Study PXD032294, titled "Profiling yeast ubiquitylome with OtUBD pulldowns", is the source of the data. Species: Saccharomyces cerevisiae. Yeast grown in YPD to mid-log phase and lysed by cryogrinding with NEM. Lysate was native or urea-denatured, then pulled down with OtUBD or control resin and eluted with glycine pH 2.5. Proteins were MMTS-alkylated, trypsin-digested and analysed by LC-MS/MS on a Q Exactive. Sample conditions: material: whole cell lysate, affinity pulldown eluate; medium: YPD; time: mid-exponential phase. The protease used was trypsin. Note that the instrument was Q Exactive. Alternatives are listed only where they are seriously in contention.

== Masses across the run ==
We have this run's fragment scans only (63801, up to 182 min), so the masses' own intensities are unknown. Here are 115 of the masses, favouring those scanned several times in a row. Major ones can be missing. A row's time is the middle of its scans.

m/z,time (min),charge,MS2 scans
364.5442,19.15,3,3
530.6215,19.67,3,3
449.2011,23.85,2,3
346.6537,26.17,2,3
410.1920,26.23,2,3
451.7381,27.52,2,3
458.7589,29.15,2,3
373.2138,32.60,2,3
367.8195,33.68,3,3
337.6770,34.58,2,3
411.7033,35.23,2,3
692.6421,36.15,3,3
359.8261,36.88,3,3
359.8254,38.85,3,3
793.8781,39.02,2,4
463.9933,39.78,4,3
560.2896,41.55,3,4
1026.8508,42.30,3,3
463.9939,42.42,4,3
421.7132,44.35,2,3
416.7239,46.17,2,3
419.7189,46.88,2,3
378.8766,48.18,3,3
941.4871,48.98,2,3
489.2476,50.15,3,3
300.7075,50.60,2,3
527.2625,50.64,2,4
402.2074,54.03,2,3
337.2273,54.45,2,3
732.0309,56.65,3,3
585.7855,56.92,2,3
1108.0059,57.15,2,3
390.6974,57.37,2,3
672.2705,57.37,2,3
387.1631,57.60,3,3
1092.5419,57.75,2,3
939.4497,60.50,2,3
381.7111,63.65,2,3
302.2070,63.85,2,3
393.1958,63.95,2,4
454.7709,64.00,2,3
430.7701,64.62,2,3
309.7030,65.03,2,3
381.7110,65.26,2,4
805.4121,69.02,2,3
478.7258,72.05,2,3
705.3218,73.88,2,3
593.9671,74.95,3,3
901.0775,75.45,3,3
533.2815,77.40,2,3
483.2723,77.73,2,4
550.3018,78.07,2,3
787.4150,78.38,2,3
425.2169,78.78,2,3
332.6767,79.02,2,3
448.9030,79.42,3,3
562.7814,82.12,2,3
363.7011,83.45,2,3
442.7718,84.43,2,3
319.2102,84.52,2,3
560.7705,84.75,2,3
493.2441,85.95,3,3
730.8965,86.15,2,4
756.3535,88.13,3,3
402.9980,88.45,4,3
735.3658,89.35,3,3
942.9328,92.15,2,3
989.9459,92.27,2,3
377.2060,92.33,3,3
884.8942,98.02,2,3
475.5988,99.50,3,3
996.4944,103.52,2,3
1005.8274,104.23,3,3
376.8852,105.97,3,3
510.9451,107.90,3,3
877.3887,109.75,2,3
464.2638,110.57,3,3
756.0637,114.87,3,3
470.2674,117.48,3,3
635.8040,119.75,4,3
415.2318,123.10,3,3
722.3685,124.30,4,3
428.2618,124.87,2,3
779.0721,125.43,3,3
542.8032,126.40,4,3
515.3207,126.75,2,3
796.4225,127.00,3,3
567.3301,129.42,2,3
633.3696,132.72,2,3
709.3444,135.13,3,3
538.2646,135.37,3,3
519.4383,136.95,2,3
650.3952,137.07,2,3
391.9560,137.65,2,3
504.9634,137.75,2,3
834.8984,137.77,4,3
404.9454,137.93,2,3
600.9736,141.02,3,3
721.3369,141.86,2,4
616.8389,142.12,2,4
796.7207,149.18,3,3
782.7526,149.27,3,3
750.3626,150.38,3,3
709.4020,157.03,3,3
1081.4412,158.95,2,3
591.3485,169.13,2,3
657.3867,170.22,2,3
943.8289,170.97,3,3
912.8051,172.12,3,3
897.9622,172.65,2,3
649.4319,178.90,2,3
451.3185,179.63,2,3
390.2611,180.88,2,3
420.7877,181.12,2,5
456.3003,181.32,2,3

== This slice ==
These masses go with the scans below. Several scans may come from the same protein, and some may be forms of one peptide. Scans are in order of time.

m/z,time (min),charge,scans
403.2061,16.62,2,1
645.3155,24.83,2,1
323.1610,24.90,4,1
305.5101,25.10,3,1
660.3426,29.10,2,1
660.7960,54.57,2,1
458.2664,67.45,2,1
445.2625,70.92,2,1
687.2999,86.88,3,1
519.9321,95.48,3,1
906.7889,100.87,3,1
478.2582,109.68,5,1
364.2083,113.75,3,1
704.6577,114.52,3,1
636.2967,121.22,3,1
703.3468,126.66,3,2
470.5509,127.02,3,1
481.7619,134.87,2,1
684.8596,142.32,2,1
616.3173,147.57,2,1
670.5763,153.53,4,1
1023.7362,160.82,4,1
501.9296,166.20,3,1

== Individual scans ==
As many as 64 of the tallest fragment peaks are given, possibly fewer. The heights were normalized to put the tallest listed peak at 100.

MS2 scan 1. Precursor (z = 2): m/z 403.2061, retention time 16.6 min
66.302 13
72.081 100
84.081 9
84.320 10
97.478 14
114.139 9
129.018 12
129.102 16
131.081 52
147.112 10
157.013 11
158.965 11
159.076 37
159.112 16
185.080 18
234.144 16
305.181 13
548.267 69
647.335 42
Candidates, best first:
  ASVNEASK (high)
Assigned peaks:
Imm-V: 72.081
Imm-K-NH3: 84.081
y1-H2O: 129.102
a2: 131.081
y1: 147.112
b2: 159.076
y2: 234.144
y3: 305.181
y5: 548.267
y6: 647.335

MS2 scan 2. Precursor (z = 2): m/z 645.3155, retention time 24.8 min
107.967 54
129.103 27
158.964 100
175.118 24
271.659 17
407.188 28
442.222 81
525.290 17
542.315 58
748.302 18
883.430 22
Candidates, best first:
  KYDPEDPNRR (fairly high)
Assigned peaks:
y1: 175.118
b3: 407.188
y7^2: 442.222
y4-NH3: 525.290
y4: 542.315
b6: 748.302
y7: 883.430

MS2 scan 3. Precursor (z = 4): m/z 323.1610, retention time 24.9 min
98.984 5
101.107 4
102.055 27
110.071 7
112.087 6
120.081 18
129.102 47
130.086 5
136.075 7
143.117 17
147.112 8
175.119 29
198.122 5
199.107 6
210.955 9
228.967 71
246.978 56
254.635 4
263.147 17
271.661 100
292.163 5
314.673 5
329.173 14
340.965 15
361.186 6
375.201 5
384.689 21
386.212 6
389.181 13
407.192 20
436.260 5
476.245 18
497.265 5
Candidates, best first:
  KYDPEDPNRR (high)
Assigned peaks:
a1: 101.107
Imm-E: 102.055
Imm-R-NH3: 112.087
Imm-Y: 136.075
y1: 175.119
y4-NH3^2: 263.147
y4^2: 271.661
b2: 292.163
y5^2: 329.173
y6-H2O^2: 384.689
b3-H2O: 389.181
b3: 407.192

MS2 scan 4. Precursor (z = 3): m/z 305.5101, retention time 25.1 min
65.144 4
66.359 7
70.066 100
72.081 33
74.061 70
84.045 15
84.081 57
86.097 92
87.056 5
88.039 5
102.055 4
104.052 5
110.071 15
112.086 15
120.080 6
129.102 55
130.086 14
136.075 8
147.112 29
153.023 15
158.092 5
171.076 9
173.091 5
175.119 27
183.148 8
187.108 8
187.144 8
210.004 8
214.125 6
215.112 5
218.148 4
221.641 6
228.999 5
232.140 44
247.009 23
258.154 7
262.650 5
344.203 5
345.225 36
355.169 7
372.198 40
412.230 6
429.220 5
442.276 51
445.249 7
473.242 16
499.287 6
Candidates, best first:
  RTNTPIGR (high)
Assigned peaks:
Imm-P: 70.066
Imm-T: 74.061
Imm-L/I: 86.097
Imm-N: 87.056
Imm-R-NH3: 112.086
y1-NH3: 158.092
y1: 175.119
y2-NH3: 215.112
y4^2: 221.641
y2: 232.140
b2: 258.154
a3: 344.203
y3: 345.225
b3-NH3: 355.169
b3: 372.198
y4: 442.276
a4: 445.249
b4: 473.242

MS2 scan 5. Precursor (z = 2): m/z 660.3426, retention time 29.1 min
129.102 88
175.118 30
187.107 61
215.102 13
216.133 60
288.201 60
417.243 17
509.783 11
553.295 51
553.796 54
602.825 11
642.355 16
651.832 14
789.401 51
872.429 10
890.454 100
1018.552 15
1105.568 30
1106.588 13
Candidates, best first:
  DVSKTEKDEIR (high)
Assigned peaks:
y1: 175.118
a2: 187.107
b2: 215.102
int. SK: 216.133
y2: 288.201
y3: 417.243
y8^2: 509.783
y9^2: 553.295
y9^2 isotope: 553.796
y10^2: 602.825
y5-H2O: 642.355
p-NH3^2: 651.832
y6: 789.401
y7: 890.454
y8: 1018.552
y9: 1105.568

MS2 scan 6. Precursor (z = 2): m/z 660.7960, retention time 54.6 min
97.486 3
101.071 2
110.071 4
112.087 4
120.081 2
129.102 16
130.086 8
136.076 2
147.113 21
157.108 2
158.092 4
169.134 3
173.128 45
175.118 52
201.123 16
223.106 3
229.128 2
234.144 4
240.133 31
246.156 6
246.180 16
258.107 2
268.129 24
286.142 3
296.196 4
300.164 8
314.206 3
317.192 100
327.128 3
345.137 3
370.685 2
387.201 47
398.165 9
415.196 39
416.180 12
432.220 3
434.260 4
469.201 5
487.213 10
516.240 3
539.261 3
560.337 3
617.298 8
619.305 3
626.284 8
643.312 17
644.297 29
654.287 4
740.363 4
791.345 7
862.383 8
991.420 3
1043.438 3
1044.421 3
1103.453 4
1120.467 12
Candidates, best first:
  TVEEAHDFNMK (high)
Assigned peaks:
Imm-H: 110.071
Imm-F: 120.081
y1-H2O: 129.102
y1-NH3: 130.086
y1: 147.113
a2: 173.128
b2: 201.123
y8-H2O^2: 487.213
y4: 539.261
y5: 654.287
y6: 791.345
y7: 862.383
y8: 991.420
b9: 1043.438
y9: 1120.467

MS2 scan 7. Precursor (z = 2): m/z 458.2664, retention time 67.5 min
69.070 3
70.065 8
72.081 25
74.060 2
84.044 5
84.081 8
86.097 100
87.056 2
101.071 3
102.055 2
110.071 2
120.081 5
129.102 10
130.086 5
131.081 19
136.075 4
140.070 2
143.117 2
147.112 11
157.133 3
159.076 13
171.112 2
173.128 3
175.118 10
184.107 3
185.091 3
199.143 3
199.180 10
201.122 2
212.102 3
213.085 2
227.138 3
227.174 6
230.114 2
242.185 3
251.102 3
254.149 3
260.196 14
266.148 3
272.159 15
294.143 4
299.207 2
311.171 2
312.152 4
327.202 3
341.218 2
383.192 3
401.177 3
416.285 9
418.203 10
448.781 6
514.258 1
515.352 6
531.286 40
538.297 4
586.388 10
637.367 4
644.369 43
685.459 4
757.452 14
Candidates, best first:
  SAILLNER (high)
Assigned peaks:
Imm-E-H2O: 84.044
Imm-L/I: 86.097
Imm-N: 87.056
Imm-E: 102.055
a2: 131.081
b2: 159.076
y1: 175.118
int. IL-CO: 199.180
int. IL: 227.174
b3-H2O: 254.149
y4^2: 266.148
b3: 272.159
int. LLN: 341.218
y3-NH3: 401.177
y3: 418.203
y4-NH3: 514.258
y4: 531.286
y5: 644.369
y6: 757.452

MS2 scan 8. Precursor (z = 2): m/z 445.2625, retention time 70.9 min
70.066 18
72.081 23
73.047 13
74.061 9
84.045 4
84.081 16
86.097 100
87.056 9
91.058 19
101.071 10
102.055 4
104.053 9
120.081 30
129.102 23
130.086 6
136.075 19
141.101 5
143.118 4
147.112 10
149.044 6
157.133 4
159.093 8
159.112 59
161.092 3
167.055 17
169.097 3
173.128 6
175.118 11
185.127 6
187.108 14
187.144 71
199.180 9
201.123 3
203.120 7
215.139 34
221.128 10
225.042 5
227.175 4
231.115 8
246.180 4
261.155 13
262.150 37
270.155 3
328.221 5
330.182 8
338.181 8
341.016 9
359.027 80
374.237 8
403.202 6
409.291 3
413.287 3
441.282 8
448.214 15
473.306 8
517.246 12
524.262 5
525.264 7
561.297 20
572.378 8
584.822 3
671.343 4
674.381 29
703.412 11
Candidates, best first:
  SVMVVINK (high)
Assigned peaks:
Imm-V: 72.081
Imm-K-NH3: 84.081
Imm-L/I: 86.097
Imm-N: 87.056
Imm-M: 104.053
y1-H2O: 129.102
y1-NH3: 130.086
y1: 147.112
a2: 159.112
b2-H2O: 169.097
b2: 187.108
y2: 261.155
int. VMV: 330.182
y3: 374.237
y4: 473.306
y5: 572.378
y6: 703.412

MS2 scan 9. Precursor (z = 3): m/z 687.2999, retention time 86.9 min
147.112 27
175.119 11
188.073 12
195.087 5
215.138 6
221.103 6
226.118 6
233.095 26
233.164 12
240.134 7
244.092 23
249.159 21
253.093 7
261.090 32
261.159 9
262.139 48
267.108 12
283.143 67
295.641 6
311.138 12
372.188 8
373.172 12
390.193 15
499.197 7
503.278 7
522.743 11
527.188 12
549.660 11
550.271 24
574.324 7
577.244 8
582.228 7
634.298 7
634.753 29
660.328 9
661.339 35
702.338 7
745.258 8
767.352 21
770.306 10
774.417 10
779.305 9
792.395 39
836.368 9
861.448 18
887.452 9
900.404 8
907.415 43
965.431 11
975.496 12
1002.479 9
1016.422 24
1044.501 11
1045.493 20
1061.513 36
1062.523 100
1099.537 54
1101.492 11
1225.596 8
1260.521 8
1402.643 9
Candidates, best first:
  MEEHMSTLGHDMSALQDK (high)
Assigned peaks:
y1: 147.112
int. GH: 195.087
int. TL: 215.138
a2: 233.095
int. QD: 244.092
int. HD: 253.093
b2: 261.090
y2: 262.139
int. EH: 267.108
y3-H2O: 372.188
y3-NH3: 373.172
y3: 390.193
a4: 499.197
y4: 503.278
y9^2: 522.743
b4: 527.188
y5: 574.324
b10^2: 577.244
b11^2: 634.753
y6: 661.339
b6: 745.258
y14^2: 767.352
b14-H2O^2: 770.306
b14^2: 779.305
y7: 792.395
y16^2: 900.404
y8: 907.415
b9: 1016.422
y10: 1101.492
y13: 1402.643

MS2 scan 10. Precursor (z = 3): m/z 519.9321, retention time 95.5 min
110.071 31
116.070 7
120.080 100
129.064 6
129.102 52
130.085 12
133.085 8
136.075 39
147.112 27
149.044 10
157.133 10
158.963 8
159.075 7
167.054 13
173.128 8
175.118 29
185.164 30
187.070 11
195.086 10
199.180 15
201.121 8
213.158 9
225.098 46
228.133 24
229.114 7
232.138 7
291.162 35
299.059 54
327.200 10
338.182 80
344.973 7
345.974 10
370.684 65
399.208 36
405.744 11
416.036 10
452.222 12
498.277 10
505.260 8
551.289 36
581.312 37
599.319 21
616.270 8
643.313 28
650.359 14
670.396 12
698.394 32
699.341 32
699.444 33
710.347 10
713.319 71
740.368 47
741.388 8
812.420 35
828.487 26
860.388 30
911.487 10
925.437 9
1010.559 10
Candidates, best first:
  RGANVTVFPYDYR (high)
Assigned peaks:
Imm-F: 120.080
Imm-Y: 136.075
y1: 175.118
b6-H2O^2: 291.162
y2: 338.182
b4: 399.208
b5: 498.277
b6-H2O: 581.312
b6: 599.319
y4: 616.270
a7: 670.396
b7: 698.394
y5: 713.319
y6: 860.388

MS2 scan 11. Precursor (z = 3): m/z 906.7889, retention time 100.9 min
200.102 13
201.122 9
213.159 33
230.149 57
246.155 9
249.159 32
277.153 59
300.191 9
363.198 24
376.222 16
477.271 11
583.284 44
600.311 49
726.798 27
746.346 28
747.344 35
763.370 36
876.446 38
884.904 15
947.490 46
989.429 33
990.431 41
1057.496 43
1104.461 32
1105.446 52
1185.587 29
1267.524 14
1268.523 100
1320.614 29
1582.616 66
Candidates, best first:
  IYVTKPMVNESDGVTHALYPQEAR (fairly high)
Assigned peaks:
int. VT: 201.122
int. TK: 230.149
y2: 246.155
a2: 249.159
b2: 277.153
b3: 376.222
b4: 477.271
y5-NH3: 583.284
y5: 600.311
y6-NH3: 746.346
y6: 763.370
y7: 876.446
y16-H2O^2: 884.904
y8: 947.490
y19^2: 1057.496
y10: 1185.587

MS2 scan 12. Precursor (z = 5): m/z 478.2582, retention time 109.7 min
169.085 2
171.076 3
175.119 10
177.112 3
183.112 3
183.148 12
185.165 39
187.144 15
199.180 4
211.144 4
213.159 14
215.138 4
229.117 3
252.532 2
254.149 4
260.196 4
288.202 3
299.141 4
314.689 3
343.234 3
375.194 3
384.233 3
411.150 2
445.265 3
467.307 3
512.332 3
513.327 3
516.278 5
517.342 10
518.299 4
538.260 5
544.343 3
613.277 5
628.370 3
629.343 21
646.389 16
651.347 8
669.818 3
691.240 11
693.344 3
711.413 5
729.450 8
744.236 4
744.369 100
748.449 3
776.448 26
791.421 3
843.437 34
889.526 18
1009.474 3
Candidates, best first:
  VYRPLFIVEDDESLGHKELK (fairly high)
Assigned peaks:
y2: 260.196
b7^2: 445.265
y4: 517.342
y6: 711.413
a6: 748.449
b6: 776.448
b7: 889.526

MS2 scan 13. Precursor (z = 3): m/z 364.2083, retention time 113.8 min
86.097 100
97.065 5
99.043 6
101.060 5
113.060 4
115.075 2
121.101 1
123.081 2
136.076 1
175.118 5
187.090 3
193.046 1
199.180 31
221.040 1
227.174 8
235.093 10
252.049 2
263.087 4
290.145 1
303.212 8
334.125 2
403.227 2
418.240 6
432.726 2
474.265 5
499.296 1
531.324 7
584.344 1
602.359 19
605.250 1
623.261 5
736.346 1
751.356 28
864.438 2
Candidates, best first:
  LLLC(mmts)ALDRK (high)
Assigned peaks:
Imm-L/I: 86.097
int. C(mmts)A-CO: 193.046
a2: 199.180
int. C(mmts)A: 221.040
b2: 227.174
int. LC(mmts)-CO: 235.093
int. LC(mmts): 263.087
y2: 303.212
int. LC(mmts)A: 334.125
y3: 418.240
y7^2: 432.726
y4: 531.324
y5-H2O: 584.344
y5: 602.359
y6: 751.356
y7: 864.438

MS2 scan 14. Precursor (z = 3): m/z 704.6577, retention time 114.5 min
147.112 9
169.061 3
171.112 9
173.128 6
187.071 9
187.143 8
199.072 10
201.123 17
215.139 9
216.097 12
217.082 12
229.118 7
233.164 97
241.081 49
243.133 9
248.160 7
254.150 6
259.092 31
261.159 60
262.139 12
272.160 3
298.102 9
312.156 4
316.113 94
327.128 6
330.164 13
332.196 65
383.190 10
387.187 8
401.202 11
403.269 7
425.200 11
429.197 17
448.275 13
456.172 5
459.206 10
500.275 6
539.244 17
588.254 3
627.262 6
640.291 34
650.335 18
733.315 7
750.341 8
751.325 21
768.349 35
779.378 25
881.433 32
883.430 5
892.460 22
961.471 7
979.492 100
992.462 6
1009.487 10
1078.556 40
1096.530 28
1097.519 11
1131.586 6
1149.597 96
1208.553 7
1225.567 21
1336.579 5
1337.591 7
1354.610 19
Candidates, best first:
  (ac)-SEGITDIEESQIQTNYDK (high)
Assigned peaks:
y1: 147.112
b2-H2O: 241.081
int. GIT-H2O: 254.150
b2: 259.092
y2: 262.139
int. GIT: 272.160
b3-H2O: 298.102
int. ITD-H2O: 312.156
b3: 316.113
int. ITD: 330.164
int. GITD: 387.187
a4: 401.202
y3: 425.200
b4: 429.197
int. TDIE: 459.206
y4: 539.244
b6-H2O: 627.262
y5: 640.291
y6-H2O: 750.341
y6-NH3: 751.325
y6: 768.349
y7: 881.433
y8-NH3: 992.462
y8: 1009.487
y9: 1096.530
y10: 1225.567
y11-NH3: 1337.591
y11: 1354.610
Apparently also in the isolation window: FIAVSLESDSLTK [z=2] - y2 248.160, b2 261.159, b3 332.196, y4 448.275, y6 650.335, y7 779.378, y8 892.460, y9 979.492, y10 1078.556, y11 1149.597

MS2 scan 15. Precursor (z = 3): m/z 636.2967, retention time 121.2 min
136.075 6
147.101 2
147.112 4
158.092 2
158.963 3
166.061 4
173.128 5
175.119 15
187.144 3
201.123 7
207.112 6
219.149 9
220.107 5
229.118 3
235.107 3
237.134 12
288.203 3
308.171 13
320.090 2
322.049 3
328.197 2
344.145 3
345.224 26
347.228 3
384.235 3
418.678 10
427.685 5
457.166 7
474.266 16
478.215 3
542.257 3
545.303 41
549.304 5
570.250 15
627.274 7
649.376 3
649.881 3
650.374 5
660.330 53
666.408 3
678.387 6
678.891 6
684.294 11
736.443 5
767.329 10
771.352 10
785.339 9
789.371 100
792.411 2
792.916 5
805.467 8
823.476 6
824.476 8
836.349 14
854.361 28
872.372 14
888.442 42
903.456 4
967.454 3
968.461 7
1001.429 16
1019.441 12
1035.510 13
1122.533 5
Candidates, best first:
  VHAC(mmts)IGGTSFVEDAEGLR (high)
Assigned peaks:
y1-NH3: 158.092
y1: 175.119
int. VE-CO: 201.123
int. SF-CO: 207.112
int. VE: 229.118
int. SF: 235.107
b2: 237.134
y2: 288.203
b3: 308.171
y3-NH3: 328.197
int. VED: 344.145
y3: 345.224
b9-H2O^2: 427.685
b4: 457.166
y4: 474.266
a5: 542.257
y5: 545.303
b5: 570.250
b6: 627.274
y6: 660.330
b7: 684.294
b8-H2O: 767.329
b8: 785.339
y7: 789.371
b9-H2O: 854.361
b9: 872.372
y8: 888.442
b10-H2O: 1001.429
b10: 1019.441
y9: 1035.510
y10: 1122.533

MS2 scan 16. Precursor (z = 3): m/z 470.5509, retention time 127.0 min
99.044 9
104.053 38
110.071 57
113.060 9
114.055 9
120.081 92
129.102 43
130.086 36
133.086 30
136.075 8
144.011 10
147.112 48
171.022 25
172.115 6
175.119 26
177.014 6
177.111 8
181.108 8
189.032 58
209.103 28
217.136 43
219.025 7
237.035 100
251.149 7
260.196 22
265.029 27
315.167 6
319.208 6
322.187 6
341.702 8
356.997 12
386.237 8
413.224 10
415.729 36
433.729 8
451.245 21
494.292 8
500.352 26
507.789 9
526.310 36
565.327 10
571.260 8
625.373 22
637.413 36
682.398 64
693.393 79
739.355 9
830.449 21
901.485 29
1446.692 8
Candidates, best first:
  DC(mmts)MIAHGAASFLK (high)
Assigned peaks:
Imm-M: 104.053
Imm-H: 110.071
Imm-F: 120.081
y1-H2O: 129.102
y1-NH3: 130.086
y1: 147.112
int. AH-CO: 181.108
int. AH: 209.103
a2: 237.035
y2: 260.196
b2: 265.029
int. IAH: 322.187
y8^2: 415.729
y9^2: 451.245
y4: 494.292
y10^2: 507.789
y5: 565.327
y7: 693.393
y8: 830.449
y9: 901.485

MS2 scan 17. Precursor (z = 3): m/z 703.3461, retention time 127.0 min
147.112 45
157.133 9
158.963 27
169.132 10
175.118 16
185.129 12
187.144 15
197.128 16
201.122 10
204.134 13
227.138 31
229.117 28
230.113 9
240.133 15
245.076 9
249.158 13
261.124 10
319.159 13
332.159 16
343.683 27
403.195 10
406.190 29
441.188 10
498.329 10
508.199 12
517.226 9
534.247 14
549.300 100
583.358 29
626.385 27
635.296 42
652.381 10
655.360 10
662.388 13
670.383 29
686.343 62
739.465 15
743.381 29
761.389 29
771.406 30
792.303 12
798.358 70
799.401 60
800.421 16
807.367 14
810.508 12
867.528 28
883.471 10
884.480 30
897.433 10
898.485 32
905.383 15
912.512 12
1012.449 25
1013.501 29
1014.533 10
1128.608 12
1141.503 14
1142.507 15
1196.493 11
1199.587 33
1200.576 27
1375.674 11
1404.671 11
Candidates, best first:
  GC(mmts)DNKIDIYQIHIPYAAK (fairly high)
Assigned peaks:
y1: 147.112
y2-NH3: 201.122
y5: 549.300
y6: 662.388
b7: 792.303
b8: 905.383
y8: 912.512
b10: 1196.493

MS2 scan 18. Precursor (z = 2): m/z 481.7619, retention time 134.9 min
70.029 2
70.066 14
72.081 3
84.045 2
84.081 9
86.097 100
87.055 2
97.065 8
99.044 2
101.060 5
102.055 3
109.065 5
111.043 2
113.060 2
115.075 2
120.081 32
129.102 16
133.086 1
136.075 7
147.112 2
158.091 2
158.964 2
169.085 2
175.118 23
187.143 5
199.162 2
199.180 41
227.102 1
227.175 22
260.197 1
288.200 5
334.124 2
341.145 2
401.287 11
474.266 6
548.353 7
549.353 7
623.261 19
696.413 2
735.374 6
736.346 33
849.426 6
Compared with scan 13, this peptide measures about 128.09 Da lighter. Shared peaks include scan 13's b2. Shifted by that mass: that scan's y2 to 175.118 (y1 here), y5 to 474.266 (y4 here), y6 to 623.261 (y5 here), y7 to 736.346 (y6 here).
Candidates, best first:
  LLLC(mmts)ALDR (high)
Assigned peaks:
Imm-L/I: 86.097
y1-NH3: 158.091
y1: 175.118
a2: 199.180
b2: 227.175
int. LC(mmts)A: 334.124
y4: 474.266
y5: 623.261
y6: 736.346
y7: 849.426

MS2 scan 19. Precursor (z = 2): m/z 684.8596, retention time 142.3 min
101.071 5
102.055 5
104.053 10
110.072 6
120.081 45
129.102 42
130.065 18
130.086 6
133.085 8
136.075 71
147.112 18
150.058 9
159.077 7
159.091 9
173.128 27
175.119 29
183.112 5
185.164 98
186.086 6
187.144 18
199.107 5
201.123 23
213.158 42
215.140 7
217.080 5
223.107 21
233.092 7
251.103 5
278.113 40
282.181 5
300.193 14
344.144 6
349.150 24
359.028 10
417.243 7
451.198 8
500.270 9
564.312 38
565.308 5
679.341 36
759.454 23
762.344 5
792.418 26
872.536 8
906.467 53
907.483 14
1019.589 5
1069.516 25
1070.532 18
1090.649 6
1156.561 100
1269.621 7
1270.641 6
Candidates, best first:
  VLSYNLDFLER (high)
Assigned peaks:
Imm-E: 102.055
Imm-F: 120.081
Imm-Y: 136.075
int. LS-CO: 173.128
y1: 175.119
int. LS-H2O: 183.112
a2: 185.164
int. LS: 201.123
b2: 213.158
int. SY-CO: 223.107
int. SY-H2O: 233.092
int. SY: 251.103
int. YN: 278.113
b3-H2O: 282.181
b3: 300.193
y3: 417.243
y4: 564.312
y5: 679.341
y6: 792.418
y7: 906.467
y8: 1069.516
y9: 1156.561

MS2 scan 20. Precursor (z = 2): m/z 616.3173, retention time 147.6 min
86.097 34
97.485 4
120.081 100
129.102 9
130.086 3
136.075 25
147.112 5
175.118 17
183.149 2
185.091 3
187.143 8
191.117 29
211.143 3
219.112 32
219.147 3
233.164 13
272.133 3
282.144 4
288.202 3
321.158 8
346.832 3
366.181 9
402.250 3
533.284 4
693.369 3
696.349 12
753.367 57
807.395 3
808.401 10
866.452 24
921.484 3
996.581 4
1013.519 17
Candidates, best first:
  AFFLGYMINR (high)
Assigned peaks:
Imm-L/I: 86.097
Imm-F: 120.081
Imm-Y: 136.075
y1: 175.118
a2: 191.117
b2: 219.112
y2-NH3: 272.133
b3: 366.181
y4: 533.284
y5: 696.349
y6: 753.367
y7: 866.452
y8: 1013.519

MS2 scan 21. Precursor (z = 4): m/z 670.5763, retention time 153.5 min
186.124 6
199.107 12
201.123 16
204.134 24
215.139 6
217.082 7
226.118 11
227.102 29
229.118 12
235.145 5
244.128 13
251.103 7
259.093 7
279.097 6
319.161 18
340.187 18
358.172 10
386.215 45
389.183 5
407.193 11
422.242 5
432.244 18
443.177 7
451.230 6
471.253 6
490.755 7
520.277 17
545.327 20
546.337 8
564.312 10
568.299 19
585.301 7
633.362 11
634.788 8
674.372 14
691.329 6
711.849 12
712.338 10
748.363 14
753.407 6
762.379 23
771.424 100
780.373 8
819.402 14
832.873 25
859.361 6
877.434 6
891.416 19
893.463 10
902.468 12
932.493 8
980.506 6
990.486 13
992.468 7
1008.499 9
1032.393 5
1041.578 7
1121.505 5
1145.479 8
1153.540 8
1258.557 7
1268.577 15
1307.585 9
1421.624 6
Candidates, best first:
  DKYLLEDDEWKNDIMPEILDGK (high)
Assigned peaks:
y2-H2O: 186.124
int. DI-CO: 201.123
y2: 204.134
b2-H2O: 226.118
b2-NH3: 227.102
int. DI: 229.118
b2: 244.128
y3: 319.161
int. PEI: 340.187
int. KND: 358.172
y7^2: 386.215
b3-H2O: 389.183
b3: 407.193
y4: 432.244
int. KNDI: 471.253
b4: 520.277
y5: 545.327
int. PEILD: 568.299
b5: 633.362
y6: 674.372
b17^3: 712.338
y7-H2O: 753.407
y7: 771.424
b13^2: 832.873
b7: 877.434
y8: 902.468
b8: 992.468
b9: 1121.505
b10: 1307.585
Apparently also in the isolation window: ALEHLSEIDKDGNVSEEVIDYVESHDLYK [z=5] - b4 451.230, b5 564.312, y6 762.379, y7 891.416, y8 990.486, b9 1008.499, y10 1268.577

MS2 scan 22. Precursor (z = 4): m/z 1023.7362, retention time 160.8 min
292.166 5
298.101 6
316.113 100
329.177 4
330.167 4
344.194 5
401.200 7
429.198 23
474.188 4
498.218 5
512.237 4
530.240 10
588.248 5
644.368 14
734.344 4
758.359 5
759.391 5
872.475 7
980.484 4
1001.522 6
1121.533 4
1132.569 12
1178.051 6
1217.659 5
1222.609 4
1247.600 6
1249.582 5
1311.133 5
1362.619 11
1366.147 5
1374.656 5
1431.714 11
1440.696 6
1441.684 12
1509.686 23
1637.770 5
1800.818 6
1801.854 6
Candidates, best first:
  (ac)-SEGITDIEESQIQTNYDKVVYKFDDMELDENLLR (fairly high)
Assigned peaks:
int. YK: 292.166
b3-H2O: 298.101
b3: 316.113
int. ITD: 330.167
a4: 401.200
b4: 429.198
b5-H2O: 512.237
b5: 530.240
y5: 644.368
b7: 758.359
y6: 759.391
y7: 872.475
y8: 1001.522
y9: 1132.569
y10: 1247.600
y11: 1362.619
y22-NH3^2: 1366.147
y22^2: 1374.656
y12: 1509.686
y13: 1637.770
y14: 1800.818

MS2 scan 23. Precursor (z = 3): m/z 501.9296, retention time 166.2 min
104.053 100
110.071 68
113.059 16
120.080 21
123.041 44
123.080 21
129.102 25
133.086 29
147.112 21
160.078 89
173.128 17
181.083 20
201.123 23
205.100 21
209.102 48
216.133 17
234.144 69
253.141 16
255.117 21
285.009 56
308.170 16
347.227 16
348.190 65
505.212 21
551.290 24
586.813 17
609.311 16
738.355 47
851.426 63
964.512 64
Candidates, best first:
  MTVAHLIEC(mmts)LLSK (high)
Assigned peaks:
Imm-M: 104.053
Imm-H: 110.071
y1-H2O: 129.102
y1: 147.112
int. TV-CO: 173.128
int. TV: 201.123
a2: 205.100
int. AH: 209.102
y2-H2O: 216.133
y2: 234.144
int. VAH: 308.170
y3: 347.227
int. LIEC(mmts): 505.212
y9^2: 551.290
y10^2: 586.813
y5: 609.311
y6: 738.355
y7: 851.426
y8: 964.512

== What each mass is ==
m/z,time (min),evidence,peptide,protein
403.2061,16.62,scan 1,ASVNEASK,YOP1
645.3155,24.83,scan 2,KYDPEDPNRR,NOG1
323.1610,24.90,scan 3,KYDPEDPNRR,NOG1
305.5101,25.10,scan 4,RTNTPIGR,RPB2
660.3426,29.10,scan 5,DVSKTEKDEIR,YOP1
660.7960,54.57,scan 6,TVEEAHDFNMK,RPB2
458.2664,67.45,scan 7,SAILLNER,GUP1
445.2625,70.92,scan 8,SVMVVINK,NOG1
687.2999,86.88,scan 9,MEEHMSTLGHDMSALQDK,NOG1
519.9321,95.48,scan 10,RGANVTVFPYDYR,CPA1
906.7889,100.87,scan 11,IYVTKPMVNESDGVTHALYPQEAR,RPB2
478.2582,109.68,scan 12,VYRPLFIVEDDESLGHKELK,RPB2
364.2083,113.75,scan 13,LLLC(mmts)ALDRK,RPB2
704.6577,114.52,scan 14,(ac)-SEGITDIEESQIQTNYDK,TIF1
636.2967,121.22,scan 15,VHAC(mmts)IGGTSFVEDAEGLR,TIF1
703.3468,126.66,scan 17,GC(mmts)DNKIDIYQIHIPYAAK,RPB2
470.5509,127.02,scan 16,DC(mmts)MIAHGAASFLK,RPB2
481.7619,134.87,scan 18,LLLC(mmts)ALDR,RPB2
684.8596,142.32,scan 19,VLSYNLDFLER,GUP1
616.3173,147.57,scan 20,AFFLGYMINR,RPB2
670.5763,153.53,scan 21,DKYLLEDDEWKNDIMPEILDGK,NOG1
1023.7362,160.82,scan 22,(ac)-SEGITDIEESQIQTNYDKVVYKFDDMELDENLLR,TIF1
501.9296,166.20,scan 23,MTVAHLIEC(mmts)LLSK,RPB2

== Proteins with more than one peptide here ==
- Scans 1 and 5: 2 peptides of Protein YOP1 (YOP1, Q12402). These scans cover residues 155-173 of its 180 residues.
- Scans 2, 3, 8, 9 and 21: 4 peptides of Nucleolar GTP-binding protein 1 (NOG1, Q02892). These scans cover residues 282-289, 387-396, 418-439 and 531-548 of its 647 residues.
- Scans 4, 6, 11, 12, 13, 16, 17, 18, 20 and 23: 10 peptides of DNA-directed RNA polymerase II subunit RPB2 (RPB2, P08518). These scans cover residues 95-118, 375-393, 435-445, 497-504, 633-652, 1021-1033, 1136-1148 and 1184-1201 of its 1224 residues.
- Scans 7 and 19: 2 peptides of Membrane-bound O-acyltransferase GUP1 (GUP1, P53154). These scans cover residues 226-236 and 255-262 of its 560 residues.
- Scans 14, 15 and 22: 3 peptides of ATP-dependent RNA helicase eIF4A (TIF1, P10081). These scans cover residues 2-35 and 121-138 of its 395 residues.